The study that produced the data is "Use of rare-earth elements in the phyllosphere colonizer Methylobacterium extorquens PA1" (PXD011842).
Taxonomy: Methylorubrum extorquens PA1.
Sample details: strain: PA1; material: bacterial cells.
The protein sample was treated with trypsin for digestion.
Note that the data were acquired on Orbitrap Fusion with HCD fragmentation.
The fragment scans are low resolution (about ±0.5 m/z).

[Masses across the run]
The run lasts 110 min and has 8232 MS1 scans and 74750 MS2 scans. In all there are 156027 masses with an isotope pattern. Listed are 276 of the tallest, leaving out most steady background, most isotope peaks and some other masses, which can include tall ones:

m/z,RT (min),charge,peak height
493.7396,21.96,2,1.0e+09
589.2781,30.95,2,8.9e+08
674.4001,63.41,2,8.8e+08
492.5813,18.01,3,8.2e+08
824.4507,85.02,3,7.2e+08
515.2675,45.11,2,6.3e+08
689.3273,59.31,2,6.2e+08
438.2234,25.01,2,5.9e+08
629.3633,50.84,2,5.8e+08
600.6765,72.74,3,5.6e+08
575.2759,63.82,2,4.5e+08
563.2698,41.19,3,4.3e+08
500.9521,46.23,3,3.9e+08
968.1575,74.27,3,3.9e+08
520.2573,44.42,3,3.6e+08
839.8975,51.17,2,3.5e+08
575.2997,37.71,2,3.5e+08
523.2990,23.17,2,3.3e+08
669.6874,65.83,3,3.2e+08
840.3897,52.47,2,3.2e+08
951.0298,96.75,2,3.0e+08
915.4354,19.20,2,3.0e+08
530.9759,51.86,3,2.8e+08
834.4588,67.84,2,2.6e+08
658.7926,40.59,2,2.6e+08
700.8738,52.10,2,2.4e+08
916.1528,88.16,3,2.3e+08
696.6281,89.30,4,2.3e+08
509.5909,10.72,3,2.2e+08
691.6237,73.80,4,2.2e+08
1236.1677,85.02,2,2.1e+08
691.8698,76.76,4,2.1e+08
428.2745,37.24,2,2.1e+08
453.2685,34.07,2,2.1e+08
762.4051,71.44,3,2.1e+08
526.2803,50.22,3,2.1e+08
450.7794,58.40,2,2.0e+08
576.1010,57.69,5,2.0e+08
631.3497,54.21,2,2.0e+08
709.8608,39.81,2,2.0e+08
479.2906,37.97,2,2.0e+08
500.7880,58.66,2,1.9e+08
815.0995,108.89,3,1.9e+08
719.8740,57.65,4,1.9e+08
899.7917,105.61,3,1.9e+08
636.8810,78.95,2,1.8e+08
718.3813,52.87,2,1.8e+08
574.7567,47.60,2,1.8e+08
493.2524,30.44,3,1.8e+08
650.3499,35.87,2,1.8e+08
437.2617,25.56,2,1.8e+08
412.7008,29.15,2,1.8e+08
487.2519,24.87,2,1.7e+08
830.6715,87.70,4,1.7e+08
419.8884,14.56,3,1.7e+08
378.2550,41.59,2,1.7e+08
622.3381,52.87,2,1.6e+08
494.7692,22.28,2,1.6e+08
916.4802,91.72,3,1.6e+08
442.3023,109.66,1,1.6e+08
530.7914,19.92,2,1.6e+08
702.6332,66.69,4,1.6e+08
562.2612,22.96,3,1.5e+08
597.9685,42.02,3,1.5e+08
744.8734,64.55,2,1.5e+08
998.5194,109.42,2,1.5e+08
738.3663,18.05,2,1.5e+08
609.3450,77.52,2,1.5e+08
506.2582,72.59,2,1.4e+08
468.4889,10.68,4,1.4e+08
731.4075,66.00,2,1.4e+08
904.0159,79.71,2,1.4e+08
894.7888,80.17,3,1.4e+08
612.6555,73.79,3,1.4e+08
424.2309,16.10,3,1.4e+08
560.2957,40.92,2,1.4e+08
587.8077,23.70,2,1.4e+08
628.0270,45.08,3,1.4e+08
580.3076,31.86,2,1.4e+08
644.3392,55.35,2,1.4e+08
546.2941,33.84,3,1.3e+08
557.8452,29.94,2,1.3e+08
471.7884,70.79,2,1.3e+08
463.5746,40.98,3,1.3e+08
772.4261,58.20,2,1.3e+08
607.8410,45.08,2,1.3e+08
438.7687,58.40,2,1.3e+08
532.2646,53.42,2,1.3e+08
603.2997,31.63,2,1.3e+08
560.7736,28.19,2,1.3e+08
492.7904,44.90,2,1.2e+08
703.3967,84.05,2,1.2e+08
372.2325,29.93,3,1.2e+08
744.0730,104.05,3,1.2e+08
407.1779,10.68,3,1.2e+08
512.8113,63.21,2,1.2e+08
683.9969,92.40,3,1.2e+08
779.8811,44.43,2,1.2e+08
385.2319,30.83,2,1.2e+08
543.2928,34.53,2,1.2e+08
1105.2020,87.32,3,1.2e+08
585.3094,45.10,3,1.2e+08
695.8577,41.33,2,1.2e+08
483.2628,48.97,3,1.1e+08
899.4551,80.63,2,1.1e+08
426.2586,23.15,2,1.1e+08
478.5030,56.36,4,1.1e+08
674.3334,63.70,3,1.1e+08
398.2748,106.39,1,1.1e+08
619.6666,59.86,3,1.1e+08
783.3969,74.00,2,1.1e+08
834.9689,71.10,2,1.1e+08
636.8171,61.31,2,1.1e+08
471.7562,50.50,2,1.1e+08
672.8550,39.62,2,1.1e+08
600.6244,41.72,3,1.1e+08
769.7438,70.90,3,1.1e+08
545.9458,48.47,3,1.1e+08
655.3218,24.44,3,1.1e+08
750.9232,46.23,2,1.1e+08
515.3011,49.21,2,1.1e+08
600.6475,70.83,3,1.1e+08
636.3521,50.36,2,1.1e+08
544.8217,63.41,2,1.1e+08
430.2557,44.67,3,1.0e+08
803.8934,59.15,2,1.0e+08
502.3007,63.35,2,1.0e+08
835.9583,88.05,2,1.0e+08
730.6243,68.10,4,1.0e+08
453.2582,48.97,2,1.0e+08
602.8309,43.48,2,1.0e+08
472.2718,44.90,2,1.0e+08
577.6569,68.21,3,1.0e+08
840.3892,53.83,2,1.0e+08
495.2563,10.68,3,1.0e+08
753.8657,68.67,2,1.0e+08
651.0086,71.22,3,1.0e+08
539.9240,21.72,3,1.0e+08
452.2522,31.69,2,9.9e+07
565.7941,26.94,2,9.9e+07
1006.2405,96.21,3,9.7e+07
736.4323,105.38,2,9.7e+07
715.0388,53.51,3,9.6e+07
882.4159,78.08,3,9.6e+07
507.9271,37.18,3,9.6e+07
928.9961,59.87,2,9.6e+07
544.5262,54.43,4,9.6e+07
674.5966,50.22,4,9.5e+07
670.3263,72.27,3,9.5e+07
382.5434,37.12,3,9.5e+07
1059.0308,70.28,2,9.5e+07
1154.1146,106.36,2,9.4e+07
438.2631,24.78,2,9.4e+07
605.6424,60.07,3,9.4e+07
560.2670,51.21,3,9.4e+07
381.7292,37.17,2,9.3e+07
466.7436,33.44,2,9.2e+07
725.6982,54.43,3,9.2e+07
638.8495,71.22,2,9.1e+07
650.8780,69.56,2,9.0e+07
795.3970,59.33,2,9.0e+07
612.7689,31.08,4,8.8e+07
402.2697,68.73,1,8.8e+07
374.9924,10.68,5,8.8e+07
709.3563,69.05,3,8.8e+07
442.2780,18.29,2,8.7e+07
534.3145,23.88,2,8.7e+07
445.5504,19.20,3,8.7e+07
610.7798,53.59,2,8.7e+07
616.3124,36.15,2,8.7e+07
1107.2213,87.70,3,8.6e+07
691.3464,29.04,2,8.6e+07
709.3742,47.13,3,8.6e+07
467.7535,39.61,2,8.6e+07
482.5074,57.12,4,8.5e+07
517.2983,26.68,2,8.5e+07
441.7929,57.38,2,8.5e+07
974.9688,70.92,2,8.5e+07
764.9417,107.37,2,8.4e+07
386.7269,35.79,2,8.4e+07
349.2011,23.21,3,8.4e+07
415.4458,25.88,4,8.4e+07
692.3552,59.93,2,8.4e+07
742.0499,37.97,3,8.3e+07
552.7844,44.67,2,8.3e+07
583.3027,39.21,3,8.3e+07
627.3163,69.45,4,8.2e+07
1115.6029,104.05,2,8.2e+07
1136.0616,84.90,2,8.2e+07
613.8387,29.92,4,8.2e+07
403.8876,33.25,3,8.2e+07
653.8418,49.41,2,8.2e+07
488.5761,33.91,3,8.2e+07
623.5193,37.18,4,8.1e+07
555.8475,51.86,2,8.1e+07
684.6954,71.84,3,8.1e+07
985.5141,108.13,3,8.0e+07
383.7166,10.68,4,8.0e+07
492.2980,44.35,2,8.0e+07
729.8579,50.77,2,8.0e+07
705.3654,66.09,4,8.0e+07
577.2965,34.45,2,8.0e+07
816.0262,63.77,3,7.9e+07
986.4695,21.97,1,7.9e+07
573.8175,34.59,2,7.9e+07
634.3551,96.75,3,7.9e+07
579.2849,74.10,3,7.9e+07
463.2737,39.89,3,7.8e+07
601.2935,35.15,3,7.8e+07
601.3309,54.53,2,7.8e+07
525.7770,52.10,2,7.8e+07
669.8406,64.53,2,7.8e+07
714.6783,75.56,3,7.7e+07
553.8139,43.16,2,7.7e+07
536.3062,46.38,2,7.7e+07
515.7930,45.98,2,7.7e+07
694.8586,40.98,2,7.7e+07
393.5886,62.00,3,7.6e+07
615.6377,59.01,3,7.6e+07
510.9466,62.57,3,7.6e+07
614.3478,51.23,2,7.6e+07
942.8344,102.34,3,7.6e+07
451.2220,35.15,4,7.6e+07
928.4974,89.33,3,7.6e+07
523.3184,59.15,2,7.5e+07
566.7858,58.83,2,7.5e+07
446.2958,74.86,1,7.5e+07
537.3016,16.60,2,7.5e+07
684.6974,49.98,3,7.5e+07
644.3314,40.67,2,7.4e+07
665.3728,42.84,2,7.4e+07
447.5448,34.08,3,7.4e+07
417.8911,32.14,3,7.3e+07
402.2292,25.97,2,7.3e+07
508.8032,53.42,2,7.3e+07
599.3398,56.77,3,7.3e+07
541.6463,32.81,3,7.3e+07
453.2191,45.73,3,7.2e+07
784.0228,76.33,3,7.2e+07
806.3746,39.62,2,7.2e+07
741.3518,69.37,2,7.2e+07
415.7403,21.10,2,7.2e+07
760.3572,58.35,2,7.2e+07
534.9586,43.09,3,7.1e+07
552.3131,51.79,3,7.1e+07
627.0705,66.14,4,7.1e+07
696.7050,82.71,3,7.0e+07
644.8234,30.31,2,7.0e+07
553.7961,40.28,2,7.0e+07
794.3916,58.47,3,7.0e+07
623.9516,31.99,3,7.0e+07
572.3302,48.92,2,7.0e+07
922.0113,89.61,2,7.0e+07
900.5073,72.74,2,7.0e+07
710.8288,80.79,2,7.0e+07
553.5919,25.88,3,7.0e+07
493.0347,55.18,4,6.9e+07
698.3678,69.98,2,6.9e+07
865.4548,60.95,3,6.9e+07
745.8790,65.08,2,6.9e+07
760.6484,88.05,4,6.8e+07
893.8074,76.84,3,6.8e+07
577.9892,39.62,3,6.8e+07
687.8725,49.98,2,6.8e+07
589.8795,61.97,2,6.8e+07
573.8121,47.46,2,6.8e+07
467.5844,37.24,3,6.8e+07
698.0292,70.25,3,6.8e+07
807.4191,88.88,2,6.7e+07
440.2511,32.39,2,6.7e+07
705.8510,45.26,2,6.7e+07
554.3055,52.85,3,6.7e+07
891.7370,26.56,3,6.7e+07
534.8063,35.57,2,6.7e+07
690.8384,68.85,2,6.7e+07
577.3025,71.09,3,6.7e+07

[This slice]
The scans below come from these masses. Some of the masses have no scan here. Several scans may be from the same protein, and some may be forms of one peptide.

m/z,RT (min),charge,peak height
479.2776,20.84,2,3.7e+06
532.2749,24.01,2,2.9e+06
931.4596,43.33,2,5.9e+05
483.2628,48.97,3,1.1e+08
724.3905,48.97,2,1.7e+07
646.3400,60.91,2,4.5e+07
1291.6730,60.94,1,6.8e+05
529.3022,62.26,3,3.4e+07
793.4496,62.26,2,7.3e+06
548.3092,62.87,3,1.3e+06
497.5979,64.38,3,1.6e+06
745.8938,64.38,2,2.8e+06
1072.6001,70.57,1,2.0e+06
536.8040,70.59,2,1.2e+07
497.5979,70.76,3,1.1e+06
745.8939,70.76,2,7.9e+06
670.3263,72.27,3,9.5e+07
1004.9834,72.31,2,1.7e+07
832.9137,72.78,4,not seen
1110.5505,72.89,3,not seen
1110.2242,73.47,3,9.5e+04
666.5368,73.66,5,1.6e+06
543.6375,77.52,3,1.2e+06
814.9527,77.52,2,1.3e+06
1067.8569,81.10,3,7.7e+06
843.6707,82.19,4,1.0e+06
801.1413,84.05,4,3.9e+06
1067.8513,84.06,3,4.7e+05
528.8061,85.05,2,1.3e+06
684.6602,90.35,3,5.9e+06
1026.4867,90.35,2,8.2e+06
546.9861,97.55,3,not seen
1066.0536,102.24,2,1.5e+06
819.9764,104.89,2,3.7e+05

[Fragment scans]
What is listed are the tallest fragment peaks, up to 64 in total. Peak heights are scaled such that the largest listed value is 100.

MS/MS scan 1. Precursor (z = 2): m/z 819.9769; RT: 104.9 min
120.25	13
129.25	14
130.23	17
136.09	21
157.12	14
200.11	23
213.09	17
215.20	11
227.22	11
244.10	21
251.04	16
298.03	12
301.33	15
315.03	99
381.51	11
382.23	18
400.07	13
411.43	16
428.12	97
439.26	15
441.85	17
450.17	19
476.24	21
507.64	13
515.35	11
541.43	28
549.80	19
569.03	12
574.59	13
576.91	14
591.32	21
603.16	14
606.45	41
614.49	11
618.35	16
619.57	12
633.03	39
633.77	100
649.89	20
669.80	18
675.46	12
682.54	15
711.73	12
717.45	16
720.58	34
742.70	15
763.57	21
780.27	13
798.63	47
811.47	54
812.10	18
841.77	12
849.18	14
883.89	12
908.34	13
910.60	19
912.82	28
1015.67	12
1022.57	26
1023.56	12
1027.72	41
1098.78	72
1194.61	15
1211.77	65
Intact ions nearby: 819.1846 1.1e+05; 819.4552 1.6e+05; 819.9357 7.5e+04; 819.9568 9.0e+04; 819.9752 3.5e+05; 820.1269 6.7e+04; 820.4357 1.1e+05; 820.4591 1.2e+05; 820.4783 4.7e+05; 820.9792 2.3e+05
Marked peaks: {"129.25": "y1-H2O", "130.23": "y1-NH3", "200.11": "b2", "227.22": "y2-NH3", "244.10": "y2", "301.33": "y3", "315.03": "b3", "428.12": "b4", "515.35": "y5", "541.43": "b5", "606.45": "y12++", "614.49": "y6", "720.58": "y14++", "742.70": "y7", "798.63": "b8", "841.77": "y8", "912.82": "y9", "1027.72": "y10", "1098.78": "y11", "1211.77": "y12"}
Peptide call: (+43.01)-GVDILADAVKVTLGPK
How sure: fairly confident
From: Chaperonin GroEL (groEL, A0A1S1NYT7, Methylorubrum extorquens)

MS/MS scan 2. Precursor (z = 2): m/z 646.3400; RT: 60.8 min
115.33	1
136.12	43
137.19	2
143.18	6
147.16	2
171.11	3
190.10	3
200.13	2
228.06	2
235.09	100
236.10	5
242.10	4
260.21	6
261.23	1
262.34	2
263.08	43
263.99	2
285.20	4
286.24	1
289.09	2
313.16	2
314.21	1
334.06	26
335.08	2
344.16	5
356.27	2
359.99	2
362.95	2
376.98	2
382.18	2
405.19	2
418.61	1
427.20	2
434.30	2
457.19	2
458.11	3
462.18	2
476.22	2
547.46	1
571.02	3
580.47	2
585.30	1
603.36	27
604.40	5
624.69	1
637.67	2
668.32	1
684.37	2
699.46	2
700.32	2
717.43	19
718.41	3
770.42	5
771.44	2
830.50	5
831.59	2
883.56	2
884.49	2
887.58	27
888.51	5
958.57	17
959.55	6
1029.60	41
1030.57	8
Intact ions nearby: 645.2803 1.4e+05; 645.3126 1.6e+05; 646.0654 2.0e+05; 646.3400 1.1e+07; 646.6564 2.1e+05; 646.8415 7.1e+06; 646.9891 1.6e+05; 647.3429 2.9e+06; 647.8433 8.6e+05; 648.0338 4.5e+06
Marked peaks: {"147.16": "y1", "235.09": "a2", "260.21": "y2", "263.08": "b2", "334.06": "b3", "434.30": "a5", "603.36": "y5", "604.40": "y5 iso1", "700.32": "y6-NH3", "717.43": "y6", "718.41": "y6 iso1", "830.50": "y7", "831.59": "y7 iso1", "887.58": "y8", "888.51": "y8 iso1", "958.57": "y9", "959.55": "y9 iso1", "1029.60": "y10", "1030.57": "y10 iso1"}
Peptide call: YVAAGINPMDLK
How sure: confident
From: Chaperonin GroEL (groEL, A0A1S1NYT7, Methylorubrum extorquens)

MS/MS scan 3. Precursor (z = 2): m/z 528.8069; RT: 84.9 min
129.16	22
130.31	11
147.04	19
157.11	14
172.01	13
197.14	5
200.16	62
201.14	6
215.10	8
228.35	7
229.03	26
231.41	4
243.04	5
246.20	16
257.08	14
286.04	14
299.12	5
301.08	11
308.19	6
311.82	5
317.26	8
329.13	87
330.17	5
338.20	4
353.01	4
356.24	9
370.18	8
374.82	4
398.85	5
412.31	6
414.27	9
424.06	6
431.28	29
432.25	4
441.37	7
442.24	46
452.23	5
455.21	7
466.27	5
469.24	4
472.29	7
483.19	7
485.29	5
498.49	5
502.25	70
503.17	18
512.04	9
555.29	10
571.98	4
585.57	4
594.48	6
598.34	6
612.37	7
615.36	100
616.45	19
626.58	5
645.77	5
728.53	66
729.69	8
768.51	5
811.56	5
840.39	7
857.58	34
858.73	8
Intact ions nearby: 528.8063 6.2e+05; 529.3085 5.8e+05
Marked peaks: {"129.16": "y1-H2O", "147.04": "y1", "172.01": "a2", "200.16": "b2", "246.20": "y2", "301.08": "a3", "308.19": "y6++", "317.26": "y3", "329.13": "b3", "414.27": "a4 or y4-NH3", "431.28": "y4", "432.25": "y4 iso1", "442.24": "b4", "485.29": "y5-NH3", "502.25": "y5", "503.17": "y5 iso1", "555.29": "b5", "615.36": "y6", "616.45": "y6 iso1", "728.53": "y7", "729.69": "y7 iso1", "811.56": "b8", "857.58": "y8", "858.73": "y8 iso1"}
Peptide call: (+43.01)-GVELLANAVK
How sure: fairly confident
From: a variant or close relative of Chaperonin GroEL (groEL, A0A1S1NYT7, Methylorubrum extorquens)

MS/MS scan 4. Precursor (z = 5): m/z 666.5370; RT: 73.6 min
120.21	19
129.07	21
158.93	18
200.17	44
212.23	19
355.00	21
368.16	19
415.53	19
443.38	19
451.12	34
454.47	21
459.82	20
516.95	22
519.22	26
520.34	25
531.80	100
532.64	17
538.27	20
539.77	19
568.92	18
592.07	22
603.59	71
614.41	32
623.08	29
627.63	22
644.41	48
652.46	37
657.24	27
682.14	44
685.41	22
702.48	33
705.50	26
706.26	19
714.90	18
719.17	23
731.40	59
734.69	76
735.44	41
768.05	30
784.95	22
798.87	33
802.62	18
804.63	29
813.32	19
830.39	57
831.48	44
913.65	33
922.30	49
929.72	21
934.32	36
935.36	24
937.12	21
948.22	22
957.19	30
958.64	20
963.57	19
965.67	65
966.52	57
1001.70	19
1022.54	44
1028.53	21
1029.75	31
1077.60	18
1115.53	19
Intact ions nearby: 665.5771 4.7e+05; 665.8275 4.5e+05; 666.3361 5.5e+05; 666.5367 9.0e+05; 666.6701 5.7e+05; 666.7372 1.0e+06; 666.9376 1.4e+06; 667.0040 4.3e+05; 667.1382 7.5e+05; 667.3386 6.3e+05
Marked peaks: {"200.17": "a2", "614.41": "y5", "682.14": "y19+++", "685.41": "y6", "731.40": "b7", "734.69": "y21+++", "830.39": "b8", "922.30": "y17++", "929.72": "y8", "965.67": "y18++", "1029.75": "b10", "1115.53": "y10"}
Peptide call: KVASSEEVAQVGTISANGDKEIGEMIAHAMQK
How sure: fairly confident
From: Chaperonin GroEL (groEL, A0A1S1NYT7, Methylorubrum extorquens)

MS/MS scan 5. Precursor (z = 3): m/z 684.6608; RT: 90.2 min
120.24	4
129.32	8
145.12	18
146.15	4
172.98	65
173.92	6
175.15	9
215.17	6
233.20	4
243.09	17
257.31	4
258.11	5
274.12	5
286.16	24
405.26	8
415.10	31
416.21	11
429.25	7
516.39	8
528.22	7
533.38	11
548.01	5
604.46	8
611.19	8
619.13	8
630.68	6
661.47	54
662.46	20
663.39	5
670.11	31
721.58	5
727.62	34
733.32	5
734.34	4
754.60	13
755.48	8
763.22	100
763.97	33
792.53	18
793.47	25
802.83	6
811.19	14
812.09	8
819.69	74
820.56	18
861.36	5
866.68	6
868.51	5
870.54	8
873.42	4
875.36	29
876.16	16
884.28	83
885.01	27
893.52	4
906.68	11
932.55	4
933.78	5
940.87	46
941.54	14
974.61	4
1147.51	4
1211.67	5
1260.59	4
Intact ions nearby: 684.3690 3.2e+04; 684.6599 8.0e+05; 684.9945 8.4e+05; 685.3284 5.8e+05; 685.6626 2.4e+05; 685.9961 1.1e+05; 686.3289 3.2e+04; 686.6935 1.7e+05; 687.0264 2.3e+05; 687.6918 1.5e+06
Marked peaks: {"120.24": "imm. F", "145.12": "a1", "172.98": "b1", "175.15": "y1", "257.31": "y2-NH3", "274.12": "y2", "286.16": "b2", "405.26": "y3", "415.10": "b3", "416.21": "b3 iso1", "516.39": "y4-NH3", "528.22": "b4", "533.38": "y4", "604.46": "y5", "661.47": "y6", "662.46": "y6 iso1", "670.11": "y11++", "727.62": "y12++", "763.22": "y13++", "792.53": "y7", "819.69": "y14++", "870.54": "b7", "875.36": "y15-H2O++ or y15-NH3++", "884.28": "y15++", "906.68": "y8", "940.87": "y16++", "1260.59": "b10"}
Peptide call: (+43.01)-EIELADRFENMGAQMVR
How sure: fairly confident
From: Chaperonin GroEL (groEL, A0A1S1NYT7, Methylorubrum extorquens)

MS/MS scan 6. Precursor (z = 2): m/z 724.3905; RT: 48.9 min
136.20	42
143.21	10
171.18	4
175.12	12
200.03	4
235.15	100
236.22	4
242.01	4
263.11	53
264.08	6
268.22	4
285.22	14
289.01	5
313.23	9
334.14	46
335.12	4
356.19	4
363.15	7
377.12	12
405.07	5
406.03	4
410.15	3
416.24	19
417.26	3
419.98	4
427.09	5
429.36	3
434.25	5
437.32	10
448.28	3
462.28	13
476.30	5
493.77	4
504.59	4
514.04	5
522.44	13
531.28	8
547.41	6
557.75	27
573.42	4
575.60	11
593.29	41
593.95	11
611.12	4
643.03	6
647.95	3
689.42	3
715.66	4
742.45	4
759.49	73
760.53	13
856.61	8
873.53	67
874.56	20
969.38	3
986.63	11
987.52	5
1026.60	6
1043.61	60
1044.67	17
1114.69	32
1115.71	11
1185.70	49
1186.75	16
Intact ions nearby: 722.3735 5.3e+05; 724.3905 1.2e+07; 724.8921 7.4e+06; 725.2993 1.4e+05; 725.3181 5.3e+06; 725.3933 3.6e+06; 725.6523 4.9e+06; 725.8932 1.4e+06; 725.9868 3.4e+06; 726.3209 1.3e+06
Relative to scan 2, the neutral mass is about 156.10 Da heavier. Recurring here: scan 2's b2 and b3. Shifted by that mass: scan 2's y2 to 416.24 (y3 here), y5 to 759.49 (y6 here), y6 to 873.53 (y7 here), y7 to 986.63 (y8 here), y8 to 1043.61 (y9 here).
Marked peaks: {"175.12": "y1", "235.15": "a2", "263.11": "b2", "285.22": "y2-H2O", "334.14": "b3", "377.12": "a4", "416.24": "y3", "417.26": "y3 iso1", "434.25": "a5", "437.32": "y7++", "462.28": "b5", "493.77": "y8++", "522.44": "y9++", "531.28": "y4", "547.41": "a6", "557.75": "y10++", "593.29": "y11++", "643.03": "y12++", "689.42": "b7", "742.45": "y6-NH3", "759.49": "y6", "760.53": "y6 iso1", "873.53": "y7", "874.56": "y7 iso1", "986.63": "y8", "987.52": "y8 iso1", "1026.60": "y9-NH3", "1043.61": "y9", "1044.67": "y9 iso1", "1114.69": "y10", "1115.71": "y10 iso1", "1185.70": "y11", "1186.75": "y11 iso1"}
Peptide call: YVAAGINPMDLKR
How sure: confident
From: Chaperonin GroEL (groEL, A0A1S1NYT7, Methylorubrum extorquens)

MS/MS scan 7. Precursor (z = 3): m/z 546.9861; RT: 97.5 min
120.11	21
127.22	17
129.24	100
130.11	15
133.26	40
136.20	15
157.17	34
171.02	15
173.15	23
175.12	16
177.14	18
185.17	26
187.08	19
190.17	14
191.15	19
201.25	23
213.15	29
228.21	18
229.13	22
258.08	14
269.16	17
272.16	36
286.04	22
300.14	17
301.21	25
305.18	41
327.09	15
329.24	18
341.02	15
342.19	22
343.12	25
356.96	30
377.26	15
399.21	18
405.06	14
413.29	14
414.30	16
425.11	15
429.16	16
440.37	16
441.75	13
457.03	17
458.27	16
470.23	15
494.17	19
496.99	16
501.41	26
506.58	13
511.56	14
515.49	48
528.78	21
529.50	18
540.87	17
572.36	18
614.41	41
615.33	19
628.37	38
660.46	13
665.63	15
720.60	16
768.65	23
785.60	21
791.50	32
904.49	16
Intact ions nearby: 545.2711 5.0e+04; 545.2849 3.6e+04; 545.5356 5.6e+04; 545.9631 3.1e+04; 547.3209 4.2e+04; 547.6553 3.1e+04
Same neutral mass as scan 1, in a different charge state, but 7 min earlier. A modification may sit on another residue here, which would move the fragments between the two sites. Shared peaks include that scan's y3, y5 and y6.
Marked peaks: {"129.24": "a2 or y1-H2O", "157.17": "b2", "272.16": "b3", "301.21": "y3", "414.30": "y4", "515.49": "y5", "614.41": "y6", "615.33": "y6 iso1", "628.37": "y12++", "785.60": "y7", "791.50": "y15++"}
Peptide call: GVDILADAVK(+43.01)VTLGPK
How sure: fairly confident
From: Chaperonin GroEL (groEL, A0A1S1NYT7, Methylorubrum extorquens)

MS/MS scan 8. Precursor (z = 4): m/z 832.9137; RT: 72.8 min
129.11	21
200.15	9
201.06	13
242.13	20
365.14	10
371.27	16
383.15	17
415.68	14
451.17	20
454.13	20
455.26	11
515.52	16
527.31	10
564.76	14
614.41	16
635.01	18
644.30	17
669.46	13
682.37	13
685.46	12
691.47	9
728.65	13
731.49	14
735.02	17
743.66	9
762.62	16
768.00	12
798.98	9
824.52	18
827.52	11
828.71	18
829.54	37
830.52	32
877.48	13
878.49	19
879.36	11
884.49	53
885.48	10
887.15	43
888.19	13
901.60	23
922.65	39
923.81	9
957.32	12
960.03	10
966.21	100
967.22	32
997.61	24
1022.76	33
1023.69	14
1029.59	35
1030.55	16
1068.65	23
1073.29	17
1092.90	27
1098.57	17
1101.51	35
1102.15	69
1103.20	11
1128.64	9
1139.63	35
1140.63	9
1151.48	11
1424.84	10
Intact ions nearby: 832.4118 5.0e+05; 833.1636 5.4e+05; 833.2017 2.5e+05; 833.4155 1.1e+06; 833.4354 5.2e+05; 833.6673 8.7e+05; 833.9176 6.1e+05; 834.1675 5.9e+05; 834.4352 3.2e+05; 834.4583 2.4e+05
The same neutral mass as scan 4, in a different charge state. The peaks in common include scan 4's b7, b10, y5 and y6.
Marked peaks: {"200.15": "a2", "515.52": "b10++", "614.41": "y5", "644.30": "y18+++ or b13++", "685.46": "y6", "731.49": "b7", "827.52": "b17-H2O++", "828.71": "precursor-H2O++++", "829.54": "y15++", "884.49": "b9-NH3", "885.48": "b9-NH3 iso1", "901.60": "b9", "1029.59": "b10", "1030.55": "b10 iso1", "1098.57": "y10-NH3 or b22-H2O++", "1101.51": "y21++", "1128.64": "b11"}
Peptide call: KVASSEEVAQVGTISANGDKEIGEMIAHAMQK
How sure: fairly confident
From: Chaperonin GroEL (groEL, A0A1S1NYT7, Methylorubrum extorquens)

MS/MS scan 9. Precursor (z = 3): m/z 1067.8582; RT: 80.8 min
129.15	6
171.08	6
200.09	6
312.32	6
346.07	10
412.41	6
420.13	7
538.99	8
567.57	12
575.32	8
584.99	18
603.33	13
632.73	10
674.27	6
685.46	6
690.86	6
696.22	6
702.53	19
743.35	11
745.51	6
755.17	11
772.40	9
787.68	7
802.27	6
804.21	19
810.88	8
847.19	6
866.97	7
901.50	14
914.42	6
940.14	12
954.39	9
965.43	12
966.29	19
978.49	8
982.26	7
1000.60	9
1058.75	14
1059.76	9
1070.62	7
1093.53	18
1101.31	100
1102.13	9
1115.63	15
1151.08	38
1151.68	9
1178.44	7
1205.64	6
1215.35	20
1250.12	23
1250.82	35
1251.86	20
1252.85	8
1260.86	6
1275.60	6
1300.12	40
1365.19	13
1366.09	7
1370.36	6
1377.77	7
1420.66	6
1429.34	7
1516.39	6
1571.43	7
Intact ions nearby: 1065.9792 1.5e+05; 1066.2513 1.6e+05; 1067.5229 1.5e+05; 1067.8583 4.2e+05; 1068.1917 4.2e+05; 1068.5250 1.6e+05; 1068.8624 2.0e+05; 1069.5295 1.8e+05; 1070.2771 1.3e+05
Marked peaks: {"129.15": "y1-H2O", "171.08": "b2", "575.32": "a6", "603.33": "b6", "685.46": "y6", "702.53": "b7", "743.35": "y13++", "745.51": "a8", "772.40": "b16++", "866.97": "y25+++", "901.50": "b9", "965.43": "y18++", "1000.60": "b10", "1058.75": "y9", "1059.76": "y9 iso1", "1101.31": "y21++", "1115.63": "y10", "1205.64": "y23-H2O++", "1300.12": "y25++"}
Peptide call: VASSEEVAQVGTISANGDKEIGEMIAHAMQK selected as M+1
How sure: leaning
Also possible: VASSEEVAQVGTISAN(+0.98)GDKEIGEMIAHAMQK - doubtful
The 1 Da shift has two readings: isotope or deamidation.
From: Chaperonin GroEL (groEL, A0A1S1NYT7, Methylorubrum extorquens), if the peptide is right

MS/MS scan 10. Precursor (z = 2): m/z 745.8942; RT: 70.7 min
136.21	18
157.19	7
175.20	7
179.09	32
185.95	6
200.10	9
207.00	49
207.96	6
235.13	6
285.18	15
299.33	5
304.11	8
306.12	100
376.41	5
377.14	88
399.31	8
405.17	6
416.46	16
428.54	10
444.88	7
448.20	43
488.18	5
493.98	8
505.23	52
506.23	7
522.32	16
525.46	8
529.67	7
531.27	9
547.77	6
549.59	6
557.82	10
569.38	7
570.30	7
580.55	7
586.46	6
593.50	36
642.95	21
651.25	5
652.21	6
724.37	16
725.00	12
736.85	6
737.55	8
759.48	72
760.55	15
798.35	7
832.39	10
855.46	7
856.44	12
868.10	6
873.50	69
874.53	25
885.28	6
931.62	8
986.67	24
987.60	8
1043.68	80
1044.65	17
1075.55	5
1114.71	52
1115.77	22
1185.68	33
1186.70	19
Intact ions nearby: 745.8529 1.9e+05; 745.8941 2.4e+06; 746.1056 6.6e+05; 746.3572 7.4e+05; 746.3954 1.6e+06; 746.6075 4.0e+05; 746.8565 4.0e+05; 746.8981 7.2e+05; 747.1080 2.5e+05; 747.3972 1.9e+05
Against scan 6, this peptide measures about 43.01 Da heavier. Shared peaks include that scan's y8++, y9, y9++, y10, y10++, y11, y11++ and y12++. Moved by the same mass: that scan's b2 to 306.12, b3 to 377.14, b5 to 505.23.
Marked peaks: {"136.21": "imm. Y", "157.19": "y1-H2O", "175.20": "y1", "179.09": "a1", "207.00": "b1", "285.18": "y2-H2O", "306.12": "b2", "377.14": "b3", "399.31": "y3-NH3", "416.46": "y3", "428.54": "y7-H2O++", "448.20": "b4", "493.98": "y8++", "505.23": "b5", "506.23": "b5 iso1", "522.32": "y9++", "531.27": "y4", "557.82": "y10++", "593.50": "y11++", "642.95": "y12++", "736.85": "precursor-H2O++", "759.48": "y6", "760.55": "y6 iso1", "855.46": "y7-H2O", "856.44": "y7-NH3", "873.50": "y7", "874.53": "y7 iso1", "986.67": "y8", "987.60": "y8 iso1", "1043.68": "y9", "1044.65": "y9 iso1", "1075.55": "b10", "1114.71": "y10", "1115.77": "y10 iso1", "1185.68": "y11", "1186.70": "y11 iso1"}
Peptide call: (+43.01)-YVAAGINPMDLKR
How sure: fairly confident
From: Chaperonin GroEL (groEL, A0A1S1NYT7, Methylorubrum extorquens)

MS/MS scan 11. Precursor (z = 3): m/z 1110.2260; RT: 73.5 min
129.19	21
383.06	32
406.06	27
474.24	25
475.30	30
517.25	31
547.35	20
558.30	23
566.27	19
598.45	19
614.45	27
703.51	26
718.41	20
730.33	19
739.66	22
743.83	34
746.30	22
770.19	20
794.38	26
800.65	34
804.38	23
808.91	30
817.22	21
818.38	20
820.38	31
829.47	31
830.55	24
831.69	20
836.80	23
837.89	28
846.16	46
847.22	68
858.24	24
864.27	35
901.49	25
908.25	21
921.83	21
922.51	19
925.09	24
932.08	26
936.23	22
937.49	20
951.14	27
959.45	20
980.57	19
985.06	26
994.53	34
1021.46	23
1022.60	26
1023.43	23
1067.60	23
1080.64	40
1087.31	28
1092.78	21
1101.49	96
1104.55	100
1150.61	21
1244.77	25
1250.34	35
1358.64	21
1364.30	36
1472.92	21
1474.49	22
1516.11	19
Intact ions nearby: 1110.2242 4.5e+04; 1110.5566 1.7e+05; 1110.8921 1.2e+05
Same neutral mass as scan 8, in a different charge state. Shared peaks include that scan's b9, y5, y15++ and y21++.
Marked peaks: {"406.06": "y3", "558.30": "y10++", "614.45": "y5", "743.83": "b15++ or y13++", "829.47": "y15++", "836.80": "b17++", "901.49": "b9", "921.83": "y17++", "1067.60": "y31+++", "1101.49": "y21++", "1104.55": "precursor-H2O+++", "1150.61": "y22++", "1250.34": "y24++", "1358.64": "b27++", "1364.30": "y26++", "1516.11": "y29++"}
Peptide call: KVASSEEVAQVGTISANGDKEIGEMIAHAMQK
How sure: fairly confident
From: Chaperonin GroEL (groEL, A0A1S1NYT7, Methylorubrum extorquens)

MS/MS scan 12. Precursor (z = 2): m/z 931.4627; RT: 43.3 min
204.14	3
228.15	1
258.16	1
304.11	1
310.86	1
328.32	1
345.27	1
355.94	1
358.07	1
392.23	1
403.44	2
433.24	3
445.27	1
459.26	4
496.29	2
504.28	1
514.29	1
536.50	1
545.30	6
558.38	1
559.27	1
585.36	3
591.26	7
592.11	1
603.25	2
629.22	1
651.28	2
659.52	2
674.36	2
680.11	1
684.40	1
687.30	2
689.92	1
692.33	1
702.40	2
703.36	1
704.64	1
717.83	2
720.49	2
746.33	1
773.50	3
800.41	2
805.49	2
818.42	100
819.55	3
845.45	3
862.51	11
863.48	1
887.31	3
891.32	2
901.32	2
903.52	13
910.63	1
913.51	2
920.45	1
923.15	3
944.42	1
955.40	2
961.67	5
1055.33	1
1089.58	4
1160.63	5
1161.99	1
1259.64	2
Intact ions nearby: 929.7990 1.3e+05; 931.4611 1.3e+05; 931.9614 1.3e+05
Marked peaks: {"433.24": "y4", "545.30": "y11++", "585.36": "b6-H2O", "591.26": "y6", "592.11": "y6 iso1", "674.36": "a7", "702.40": "b7", "703.36": "b7 iso1", "773.50": "b8", "805.49": "y8", "845.45": "y9-NH3", "862.51": "y9", "863.48": "y9 iso1", "961.67": "y10", "1089.58": "y11", "1160.63": "y12"}
Peptide call: VASSEEVAQVGTISANGDK
How sure: confident
From: Chaperonin GroEL (groEL, A0A1S1NYT7, Methylorubrum extorquens)

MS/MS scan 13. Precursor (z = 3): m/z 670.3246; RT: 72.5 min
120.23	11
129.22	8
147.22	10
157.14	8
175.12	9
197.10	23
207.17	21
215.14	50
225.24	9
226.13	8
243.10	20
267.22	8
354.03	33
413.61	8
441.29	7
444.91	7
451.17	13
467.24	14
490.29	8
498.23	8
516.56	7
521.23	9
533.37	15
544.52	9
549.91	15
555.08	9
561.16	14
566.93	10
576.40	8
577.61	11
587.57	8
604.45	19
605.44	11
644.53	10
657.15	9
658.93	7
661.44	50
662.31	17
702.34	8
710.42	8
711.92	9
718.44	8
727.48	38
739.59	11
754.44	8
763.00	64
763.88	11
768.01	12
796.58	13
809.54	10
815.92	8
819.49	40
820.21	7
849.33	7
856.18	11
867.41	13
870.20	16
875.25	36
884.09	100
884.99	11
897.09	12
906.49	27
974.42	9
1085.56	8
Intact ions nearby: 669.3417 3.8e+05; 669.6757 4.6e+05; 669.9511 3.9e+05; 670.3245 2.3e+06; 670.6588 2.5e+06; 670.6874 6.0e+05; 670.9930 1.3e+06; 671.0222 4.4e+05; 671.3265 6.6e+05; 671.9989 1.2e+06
Compared with scan 5, the neutral mass is about 43.01 Da lighter. Recurring here: scan 5's y4, y5, y6, y8, y12++, y13++, y14++ and y15++.
Marked peaks: {"120.23": "imm. F", "157.14": "y1-H2O", "175.12": "y1", "215.14": "a2", "225.24": "b2-H2O", "267.22": "y4++", "444.91": "y8-H2O++", "467.24": "b4-H2O", "533.37": "y4", "604.45": "y5", "661.44": "y6", "662.31": "y6 iso1", "718.44": "y12-H2O++", "727.48": "y12++", "763.00": "y13++", "809.54": "b7-H2O", "819.49": "y14++", "884.09": "y15++", "906.49": "y8", "974.42": "b8", "1085.56": "b9-H2O"}
Peptide call: EIELADRFENMGAQMVR
How sure: confident
From: Chaperonin GroEL (groEL, A0A1S1NYT7, Methylorubrum extorquens)

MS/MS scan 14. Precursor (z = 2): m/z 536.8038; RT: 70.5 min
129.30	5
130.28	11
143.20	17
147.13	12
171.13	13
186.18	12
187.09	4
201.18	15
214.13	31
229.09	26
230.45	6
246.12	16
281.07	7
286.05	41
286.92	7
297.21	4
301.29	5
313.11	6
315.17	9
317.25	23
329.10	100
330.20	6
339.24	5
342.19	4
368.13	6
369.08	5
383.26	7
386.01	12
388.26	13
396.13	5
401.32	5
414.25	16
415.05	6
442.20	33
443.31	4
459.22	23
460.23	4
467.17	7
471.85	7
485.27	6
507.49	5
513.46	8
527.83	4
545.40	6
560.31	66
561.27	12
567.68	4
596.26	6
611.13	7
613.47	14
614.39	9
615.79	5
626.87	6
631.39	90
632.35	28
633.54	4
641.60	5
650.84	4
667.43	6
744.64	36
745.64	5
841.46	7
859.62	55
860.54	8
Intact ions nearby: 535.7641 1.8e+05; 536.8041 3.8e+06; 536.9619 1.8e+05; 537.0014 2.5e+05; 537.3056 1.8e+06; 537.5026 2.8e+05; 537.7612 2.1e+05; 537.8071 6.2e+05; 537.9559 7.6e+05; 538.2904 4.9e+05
Marked peaks: {"147.13": "y1", "186.18": "a2", "214.13": "b2", "229.09": "y2-NH3", "246.12": "y2", "317.25": "y3", "329.10": "b3", "388.26": "y4", "414.25": "a4", "442.20": "b4", "443.31": "b4 iso1", "459.22": "y5", "460.23": "y5 iso1", "485.27": "a5", "527.83": "precursor-H2O++", "560.31": "y6", "561.27": "y6 iso1", "596.26": "b6-H2O", "613.47": "y7-H2O", "631.39": "y7", "632.35": "y7 iso1", "667.43": "b7-H2O", "744.64": "y8", "745.64": "y8 iso1", "841.46": "y9-H2O", "859.62": "y9", "860.54": "y9 iso1"}
Peptide call: (+43.01)-GIDLATAAAVK
How sure: fairly confident
From: Chaperonin GroEL (groEL, A0A1S1NYT7, Methylorubrum extorquens)

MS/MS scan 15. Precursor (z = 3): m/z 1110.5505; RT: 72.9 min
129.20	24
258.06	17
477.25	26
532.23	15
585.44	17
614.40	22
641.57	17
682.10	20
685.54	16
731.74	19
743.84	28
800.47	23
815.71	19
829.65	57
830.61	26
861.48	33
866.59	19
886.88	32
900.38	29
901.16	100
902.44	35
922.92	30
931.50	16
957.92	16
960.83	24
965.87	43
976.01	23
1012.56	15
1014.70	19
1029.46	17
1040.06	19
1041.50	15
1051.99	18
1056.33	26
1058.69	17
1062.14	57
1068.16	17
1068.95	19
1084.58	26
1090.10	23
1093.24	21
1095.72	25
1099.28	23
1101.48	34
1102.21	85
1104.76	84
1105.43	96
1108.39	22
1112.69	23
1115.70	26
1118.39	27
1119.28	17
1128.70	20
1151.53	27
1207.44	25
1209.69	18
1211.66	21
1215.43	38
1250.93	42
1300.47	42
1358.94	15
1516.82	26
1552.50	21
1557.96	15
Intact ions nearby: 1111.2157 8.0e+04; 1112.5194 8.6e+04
Relative to scan 11, the neutral mass is about 0.97 Da heavier. Recurring here: scan 11's b27++, y5, y15++ and y21++.
Marked peaks: {"129.20": "y1-H2O", "477.25": "y4", "585.44": "b6-NH3", "614.40": "y5", "682.10": "y19+++", "685.54": "y6", "743.84": "b15++ or y13++", "829.65": "y15++", "886.88": "y16++", "922.92": "b19++ or y17++", "965.87": "y18++", "1012.56": "b10-NH3", "1029.46": "b10", "1041.50": "y9-NH3", "1051.99": "b21++", "1058.69": "y9", "1062.14": "b31+++", "1068.16": "y31+++", "1099.28": "b22-H2O++", "1101.48": "y21++", "1104.76": "precursor-H2O+++", "1108.39": "b22++", "1115.70": "y10", "1128.70": "b11", "1151.53": "y22++", "1211.66": "y11-NH3", "1215.43": "y23++", "1250.93": "y24++", "1300.47": "y25++", "1358.94": "b27++", "1557.96": "b16"}
Peptide call: KVASSEEVAQVGTISAN(+0.98)GDKEIGEMIAHAMQK
How sure: fairly confident
From: Chaperonin GroEL (groEL, A0A1S1NYT7, Methylorubrum extorquens)

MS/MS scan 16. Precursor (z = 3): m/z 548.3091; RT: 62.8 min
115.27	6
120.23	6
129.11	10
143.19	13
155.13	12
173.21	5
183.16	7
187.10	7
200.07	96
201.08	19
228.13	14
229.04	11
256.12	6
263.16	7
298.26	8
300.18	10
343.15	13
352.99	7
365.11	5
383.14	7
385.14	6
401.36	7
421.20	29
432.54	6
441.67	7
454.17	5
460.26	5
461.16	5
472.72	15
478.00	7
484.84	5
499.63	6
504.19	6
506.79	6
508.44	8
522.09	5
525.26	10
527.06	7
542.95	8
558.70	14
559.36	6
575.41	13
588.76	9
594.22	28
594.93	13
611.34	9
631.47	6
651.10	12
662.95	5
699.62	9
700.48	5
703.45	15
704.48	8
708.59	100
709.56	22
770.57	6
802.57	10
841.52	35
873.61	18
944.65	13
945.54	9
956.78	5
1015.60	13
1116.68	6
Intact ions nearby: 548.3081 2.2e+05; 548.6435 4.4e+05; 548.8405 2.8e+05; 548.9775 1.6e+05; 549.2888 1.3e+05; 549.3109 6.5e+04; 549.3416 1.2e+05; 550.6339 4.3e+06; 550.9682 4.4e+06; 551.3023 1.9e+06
Marked peaks: {"200.07": "a2", "228.13": "b2", "343.15": "b3", "421.20": "b9++", "460.26": "y4", "472.72": "y9++ or y14+++", "508.44": "y10++", "558.70": "y11++", "575.41": "y5", "594.22": "y12++", "651.10": "y13++", "699.62": "b14++ or y14-H2O++", "703.45": "y6", "704.48": "y6 iso1", "708.59": "y14++", "770.57": "b8", "802.57": "y7", "841.52": "b9", "873.61": "y8", "944.65": "y9", "945.54": "y9 iso1", "1015.60": "y10", "1116.68": "y11"}
Peptide call: (+57.02)-GIDLATAAAVKDITAR
How sure: leaning
From: Chaperonin GroEL (groEL, A0A1S1NYT7, Methylorubrum extorquens), if the peptide is right

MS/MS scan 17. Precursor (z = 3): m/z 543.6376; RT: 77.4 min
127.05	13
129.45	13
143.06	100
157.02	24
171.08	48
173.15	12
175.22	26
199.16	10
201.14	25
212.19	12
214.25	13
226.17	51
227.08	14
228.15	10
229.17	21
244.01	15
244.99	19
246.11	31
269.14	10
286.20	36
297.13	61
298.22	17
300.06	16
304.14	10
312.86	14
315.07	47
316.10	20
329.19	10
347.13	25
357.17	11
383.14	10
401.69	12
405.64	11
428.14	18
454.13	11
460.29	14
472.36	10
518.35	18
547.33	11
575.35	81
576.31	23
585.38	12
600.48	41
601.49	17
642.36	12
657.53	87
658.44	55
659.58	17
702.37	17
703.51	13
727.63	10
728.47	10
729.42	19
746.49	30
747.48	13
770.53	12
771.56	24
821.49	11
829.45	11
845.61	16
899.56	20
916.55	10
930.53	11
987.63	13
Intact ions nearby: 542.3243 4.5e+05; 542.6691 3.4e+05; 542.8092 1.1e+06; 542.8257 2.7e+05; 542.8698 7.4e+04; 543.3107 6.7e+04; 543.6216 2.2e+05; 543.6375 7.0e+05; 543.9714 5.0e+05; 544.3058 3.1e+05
Marked peaks: {"143.06": "a2", "171.08": "b2", "175.22": "y1", "229.17": "y2-NH3", "246.11": "y2", "286.20": "b3", "329.19": "y3-H2O", "347.13": "y3", "357.17": "b8++", "460.29": "y4", "575.35": "y5", "576.31": "y5 iso1", "585.38": "b12++", "642.36": "b7", "746.49": "y6", "747.48": "y6 iso1", "845.61": "y7", "916.55": "y8", "987.63": "y9"}
Peptide call: GIDLATAAAVK(+43.01)DITAR
How sure: fairly confident
From: Chaperonin GroEL (groEL, A0A1S1NYT7, Methylorubrum extorquens)

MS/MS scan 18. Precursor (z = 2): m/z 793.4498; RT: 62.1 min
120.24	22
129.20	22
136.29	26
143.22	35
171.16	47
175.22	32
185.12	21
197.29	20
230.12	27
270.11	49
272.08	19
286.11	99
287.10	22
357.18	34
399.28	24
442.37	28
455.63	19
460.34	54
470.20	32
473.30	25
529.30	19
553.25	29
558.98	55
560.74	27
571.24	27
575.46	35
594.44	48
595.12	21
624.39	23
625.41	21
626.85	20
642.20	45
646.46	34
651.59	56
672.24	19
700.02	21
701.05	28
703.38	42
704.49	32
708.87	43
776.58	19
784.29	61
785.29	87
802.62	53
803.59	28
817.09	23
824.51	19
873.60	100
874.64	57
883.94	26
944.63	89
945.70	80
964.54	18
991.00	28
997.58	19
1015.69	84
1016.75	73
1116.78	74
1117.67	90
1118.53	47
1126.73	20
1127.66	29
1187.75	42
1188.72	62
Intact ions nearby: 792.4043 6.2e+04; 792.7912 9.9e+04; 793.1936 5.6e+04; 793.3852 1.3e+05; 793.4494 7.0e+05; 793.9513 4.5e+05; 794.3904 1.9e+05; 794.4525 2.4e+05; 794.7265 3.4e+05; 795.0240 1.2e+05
Compared with scan 17, the neutral mass is about 43.01 Da lighter. The peaks in common include that scan's b2, b3, y1, y4 and y5. Moved by the same mass: scan 17's y6 to 703.38, y7 to 802.62, y8 to 873.60, y9 to 944.63.
Marked peaks: {"143.22": "a2", "171.16": "b2", "175.22": "y1", "286.11": "b3", "399.28": "b4", "442.37": "a5 or y4-H2O", "460.34": "y4", "470.20": "b5", "553.25": "b6-H2O", "558.98": "y11++", "571.24": "b6", "575.46": "y5", "594.44": "y12++", "624.39": "b7-H2O", "642.20": "b7 or y13-H2O++", "703.38": "y6", "802.62": "y7", "803.59": "y7 iso1", "873.60": "y8", "874.64": "y8 iso1", "944.63": "y9", "997.58": "y10-H2O", "1015.69": "y10", "1116.78": "y11", "1126.73": "b12", "1187.75": "y12"}
Peptide call: GIDLATAAAVKDITAR
How sure: confident
From: Chaperonin GroEL (groEL, A0A1S1NYT7, Methylorubrum extorquens)

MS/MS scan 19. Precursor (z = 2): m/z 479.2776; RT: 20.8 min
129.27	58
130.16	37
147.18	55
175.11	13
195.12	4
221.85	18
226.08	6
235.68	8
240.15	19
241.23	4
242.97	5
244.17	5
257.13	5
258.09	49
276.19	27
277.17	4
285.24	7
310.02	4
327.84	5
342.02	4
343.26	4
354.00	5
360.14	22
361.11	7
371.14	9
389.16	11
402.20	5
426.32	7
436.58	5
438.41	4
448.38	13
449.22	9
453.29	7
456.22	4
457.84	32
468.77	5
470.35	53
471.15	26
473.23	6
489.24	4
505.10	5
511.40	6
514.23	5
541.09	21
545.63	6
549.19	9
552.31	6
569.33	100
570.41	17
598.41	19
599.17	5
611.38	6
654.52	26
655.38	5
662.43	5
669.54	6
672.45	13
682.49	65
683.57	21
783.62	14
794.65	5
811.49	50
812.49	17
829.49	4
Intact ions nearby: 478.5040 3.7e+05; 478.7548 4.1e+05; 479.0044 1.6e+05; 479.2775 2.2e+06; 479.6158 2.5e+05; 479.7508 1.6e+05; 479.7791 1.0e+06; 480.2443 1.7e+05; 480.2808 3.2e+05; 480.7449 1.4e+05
Marked peaks: {"147.18": "y1", "235.68": "b4++ or y4-H2O++", "240.15": "b2-NH3", "257.13": "b2", "276.19": "y2", "371.14": "b3", "389.16": "y3", "453.29": "b4-NH3", "470.35": "precursor-H2O++", "552.31": "b5-NH3", "569.33": "b5", "682.49": "b6", "683.57": "b6 iso1", "811.49": "b7", "812.49": "b7 iso1"}
Peptide call: (+43.01)-GRNVVIEK
How sure: fairly confident
From: Chaperonin GroEL (groEL, A0A1S1NYT7, Methylorubrum extorquens)

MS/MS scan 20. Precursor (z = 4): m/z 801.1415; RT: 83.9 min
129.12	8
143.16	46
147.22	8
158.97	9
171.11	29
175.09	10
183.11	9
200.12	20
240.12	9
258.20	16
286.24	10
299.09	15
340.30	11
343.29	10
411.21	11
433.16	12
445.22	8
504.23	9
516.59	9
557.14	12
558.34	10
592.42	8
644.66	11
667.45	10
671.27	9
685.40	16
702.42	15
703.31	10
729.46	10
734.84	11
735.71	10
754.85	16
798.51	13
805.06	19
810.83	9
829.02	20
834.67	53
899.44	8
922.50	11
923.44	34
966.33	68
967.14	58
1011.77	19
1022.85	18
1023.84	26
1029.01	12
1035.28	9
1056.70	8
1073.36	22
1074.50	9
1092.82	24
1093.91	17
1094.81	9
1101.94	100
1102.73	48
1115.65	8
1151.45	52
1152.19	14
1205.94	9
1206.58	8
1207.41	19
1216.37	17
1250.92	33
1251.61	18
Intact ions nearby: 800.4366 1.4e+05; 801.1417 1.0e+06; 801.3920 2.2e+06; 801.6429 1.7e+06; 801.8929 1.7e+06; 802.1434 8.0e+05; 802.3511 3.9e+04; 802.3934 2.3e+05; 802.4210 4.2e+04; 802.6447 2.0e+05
Compared with scan 15, this peptide measures about 128.09 Da lighter. Recurring here: scan 15's y6, y10, y18++, y21++, y22++ and y24++.
Marked peaks: {"129.12": "y1-H2O", "143.16": "a2", "147.22": "y1", "171.11": "b2", "240.12": "b3-H2O", "258.20": "b3", "343.29": "y6++", "644.66": "y18+++", "667.45": "y6-H2O", "685.40": "y6", "702.42": "b7", "798.51": "y7", "922.50": "y17++", "923.44": "b19++", "966.33": "y18++", "1022.85": "y19++", "1035.28": "b21-H2O++ or y30+++", "1073.36": "y20++", "1101.94": "y21++", "1115.65": "y10", "1151.45": "y22++", "1250.92": "y24++"}
Peptide call: VASSEEVAQVGTISAN(+0.98)GDKEIGEMIAHAMQK
How sure: fairly confident
From: Chaperonin GroEL (groEL, A0A1S1NYT7, Methylorubrum extorquens)

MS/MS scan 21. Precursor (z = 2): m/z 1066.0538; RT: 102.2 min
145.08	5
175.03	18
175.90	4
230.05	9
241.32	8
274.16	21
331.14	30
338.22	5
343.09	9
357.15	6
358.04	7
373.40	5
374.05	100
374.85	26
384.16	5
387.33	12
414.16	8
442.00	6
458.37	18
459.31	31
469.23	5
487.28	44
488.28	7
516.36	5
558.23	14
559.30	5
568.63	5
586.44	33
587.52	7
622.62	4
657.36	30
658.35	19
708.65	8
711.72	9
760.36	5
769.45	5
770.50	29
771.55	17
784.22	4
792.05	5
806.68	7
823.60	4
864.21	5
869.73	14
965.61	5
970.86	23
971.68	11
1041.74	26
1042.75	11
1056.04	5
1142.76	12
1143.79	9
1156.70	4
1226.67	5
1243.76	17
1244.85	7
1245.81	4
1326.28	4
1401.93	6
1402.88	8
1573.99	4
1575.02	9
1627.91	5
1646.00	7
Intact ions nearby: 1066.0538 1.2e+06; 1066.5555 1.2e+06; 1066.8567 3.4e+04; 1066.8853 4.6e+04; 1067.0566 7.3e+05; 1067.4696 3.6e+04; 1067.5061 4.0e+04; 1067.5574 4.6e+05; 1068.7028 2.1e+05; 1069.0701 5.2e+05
Marked peaks: {"145.08": "b1", "175.03": "y1", "274.16": "y2", "357.15": "b3-NH3", "374.05": "b3", "387.33": "y3", "458.37": "y4", "459.31": "a4", "469.23": "b4-H2O", "487.28": "b4", "488.28": "b4 iso1", "558.23": "b5", "559.30": "b5 iso1", "586.44": "y5", "587.52": "y5 iso1", "622.62": "y12++", "657.36": "y6", "769.45": "b8-H2O", "770.50": "y7", "771.55": "y7 iso1", "869.73": "y8", "970.86": "y9", "971.68": "y9 iso1", "1041.74": "y10", "1042.75": "y10 iso1", "1142.76": "y11", "1143.79": "y11 iso1", "1226.67": "y12-NH3", "1243.76": "y12", "1244.85": "y12 iso1", "1401.93": "y14", "1573.99": "y16", "1627.91": "y17-NH3"}
Peptide call: (+43.01)-TNDIAGDGTTTATVLAQAIVR
How sure: tentative
Also possible: (+43.01)-TNDLAGDGTTTATVLAQAIVR - tentative
Mass alone cannot separate the I and L versions.
From: Chaperonin GroEL (groEL, A0A1S1NYT7, Methylorubrum extorquens)

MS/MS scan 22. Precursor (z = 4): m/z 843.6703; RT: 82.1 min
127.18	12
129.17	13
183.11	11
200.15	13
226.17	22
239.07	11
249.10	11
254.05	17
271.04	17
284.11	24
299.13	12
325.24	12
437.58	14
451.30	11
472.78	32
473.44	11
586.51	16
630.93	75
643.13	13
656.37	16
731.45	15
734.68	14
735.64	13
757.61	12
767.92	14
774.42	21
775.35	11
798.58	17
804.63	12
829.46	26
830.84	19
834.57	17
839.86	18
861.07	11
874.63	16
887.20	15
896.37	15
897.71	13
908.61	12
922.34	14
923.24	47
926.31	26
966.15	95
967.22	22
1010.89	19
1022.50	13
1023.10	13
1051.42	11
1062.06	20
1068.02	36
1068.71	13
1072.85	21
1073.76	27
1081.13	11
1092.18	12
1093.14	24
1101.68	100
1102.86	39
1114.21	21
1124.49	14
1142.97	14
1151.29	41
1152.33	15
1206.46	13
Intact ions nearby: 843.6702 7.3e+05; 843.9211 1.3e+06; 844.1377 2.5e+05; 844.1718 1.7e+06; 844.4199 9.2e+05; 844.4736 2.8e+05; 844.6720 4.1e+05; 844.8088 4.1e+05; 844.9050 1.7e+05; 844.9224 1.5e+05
Marked peaks: -
Peptide call: unknown

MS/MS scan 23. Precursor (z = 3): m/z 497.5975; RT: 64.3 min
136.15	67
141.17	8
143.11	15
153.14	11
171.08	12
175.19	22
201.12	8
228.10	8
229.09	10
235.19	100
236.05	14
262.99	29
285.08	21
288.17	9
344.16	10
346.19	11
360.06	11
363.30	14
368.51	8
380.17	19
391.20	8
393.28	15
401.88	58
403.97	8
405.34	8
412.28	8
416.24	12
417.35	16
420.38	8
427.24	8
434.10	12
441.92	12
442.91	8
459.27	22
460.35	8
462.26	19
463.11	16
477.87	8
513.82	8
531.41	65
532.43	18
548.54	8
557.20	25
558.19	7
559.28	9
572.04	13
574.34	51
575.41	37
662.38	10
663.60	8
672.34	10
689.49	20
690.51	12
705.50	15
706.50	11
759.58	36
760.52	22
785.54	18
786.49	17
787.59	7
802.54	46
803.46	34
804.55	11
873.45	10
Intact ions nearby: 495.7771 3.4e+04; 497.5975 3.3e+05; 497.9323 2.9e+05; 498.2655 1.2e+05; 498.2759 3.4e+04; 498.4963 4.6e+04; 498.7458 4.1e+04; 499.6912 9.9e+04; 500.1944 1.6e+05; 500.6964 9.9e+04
Compared with scan 6, this peptide measures about 43.00 Da heavier. Shared peaks include that scan's b5, b7 and y1. Moved by the same mass: that scan's y4 to 574.34, y6 to 802.54.
Marked peaks: {"136.15": "imm. Y", "175.19": "y1", "235.19": "a2", "346.19": "y2", "401.88": "y6++", "405.34": "b4", "459.27": "y3 or b9++", "462.26": "b5", "574.34": "y4", "689.49": "b7", "705.50": "y5", "802.54": "y6"}
Peptide call: YVAAGINPMDLK(+43.01)R
How sure: fairly confident
From: Chaperonin GroEL (groEL, A0A1S1NYT7, Methylorubrum extorquens)

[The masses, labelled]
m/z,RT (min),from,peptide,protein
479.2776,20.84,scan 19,(+43.01)-GRNVVIEK,groEL
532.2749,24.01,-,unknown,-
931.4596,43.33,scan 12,VASSEEVAQVGTISANGDK,groEL
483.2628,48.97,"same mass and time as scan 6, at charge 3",YVAAGINPMDLKR,groEL
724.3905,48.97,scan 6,YVAAGINPMDLKR,groEL
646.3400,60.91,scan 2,YVAAGINPMDLK,groEL
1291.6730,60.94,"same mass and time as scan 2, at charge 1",YVAAGINPMDLK,groEL
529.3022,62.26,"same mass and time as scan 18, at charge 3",GIDLATAAAVKDITAR,groEL
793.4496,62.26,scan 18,GIDLATAAAVKDITAR,groEL
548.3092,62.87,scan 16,(+57.02)-GIDLATAAAVKDITAR (uncertain),"groEL, if the peptide is right"
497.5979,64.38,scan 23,YVAAGINPMDLK(+43.01)R,groEL
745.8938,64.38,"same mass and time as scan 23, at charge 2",YVAAGINPMDLK(+43.01)R,groEL
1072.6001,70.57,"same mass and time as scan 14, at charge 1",(+43.01)-GIDLATAAAVK,groEL
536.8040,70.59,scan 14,(+43.01)-GIDLATAAAVK,groEL
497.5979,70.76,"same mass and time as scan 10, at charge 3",(+43.01)-YVAAGINPMDLKR,groEL
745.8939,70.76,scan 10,(+43.01)-YVAAGINPMDLKR,groEL
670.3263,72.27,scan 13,EIELADRFENMGAQMVR,groEL
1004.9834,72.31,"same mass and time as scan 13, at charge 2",EIELADRFENMGAQMVR,groEL
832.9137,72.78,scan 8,KVASSEEVAQVGTISANGDKEIGEMIAHAMQK,groEL
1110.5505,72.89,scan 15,KVASSEEVAQVGTISAN(+0.98)GDKEIGEMIAHAMQK,groEL
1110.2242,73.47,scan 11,KVASSEEVAQVGTISANGDKEIGEMIAHAMQK,groEL
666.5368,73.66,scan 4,KVASSEEVAQVGTISANGDKEIGEMIAHAMQK,groEL
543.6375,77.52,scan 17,GIDLATAAAVK(+43.01)DITAR,groEL
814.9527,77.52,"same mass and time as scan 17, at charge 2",GIDLATAAAVK(+43.01)DITAR,groEL
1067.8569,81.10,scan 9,VASSEEVAQVGTISANGDKEIGEMIAHAMQK selected as M+1 (uncertain),"groEL, if the peptide is right"
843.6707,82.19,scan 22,unknown,-
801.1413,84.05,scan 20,VASSEEVAQVGTISAN(+0.98)GDKEIGEMIAHAMQK,groEL
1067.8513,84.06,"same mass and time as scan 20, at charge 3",VASSEEVAQVGTISAN(+0.98)GDKEIGEMIAHAMQK,groEL
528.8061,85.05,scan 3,(+43.01)-GVELLANAVK,a variant or close relative of groEL
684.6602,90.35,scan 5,(+43.01)-EIELADRFENMGAQMVR,groEL
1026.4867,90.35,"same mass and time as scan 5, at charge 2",(+43.01)-EIELADRFENMGAQMVR,groEL
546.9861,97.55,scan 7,GVDILADAVK(+43.01)VTLGPK,groEL
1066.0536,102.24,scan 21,(+43.01)-TNDIAGDGTTTATVLAQAIVR (I or L uncertain),groEL
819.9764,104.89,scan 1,(+43.01)-GVDILADAVKVTLGPK,groEL

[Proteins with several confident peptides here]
- Scans 1, 2, 3, 4, 5, 6, 7, 8, 10, 11, 12, 13, 14, 15, 17, 18, 19, 20, 21 and 23: 12 peptides of Chaperonin GroEL (groEL, A0A1S1NYT7, Methylorubrum extorquens) or of its close relatives. Scans 9 and 16 may belong here too.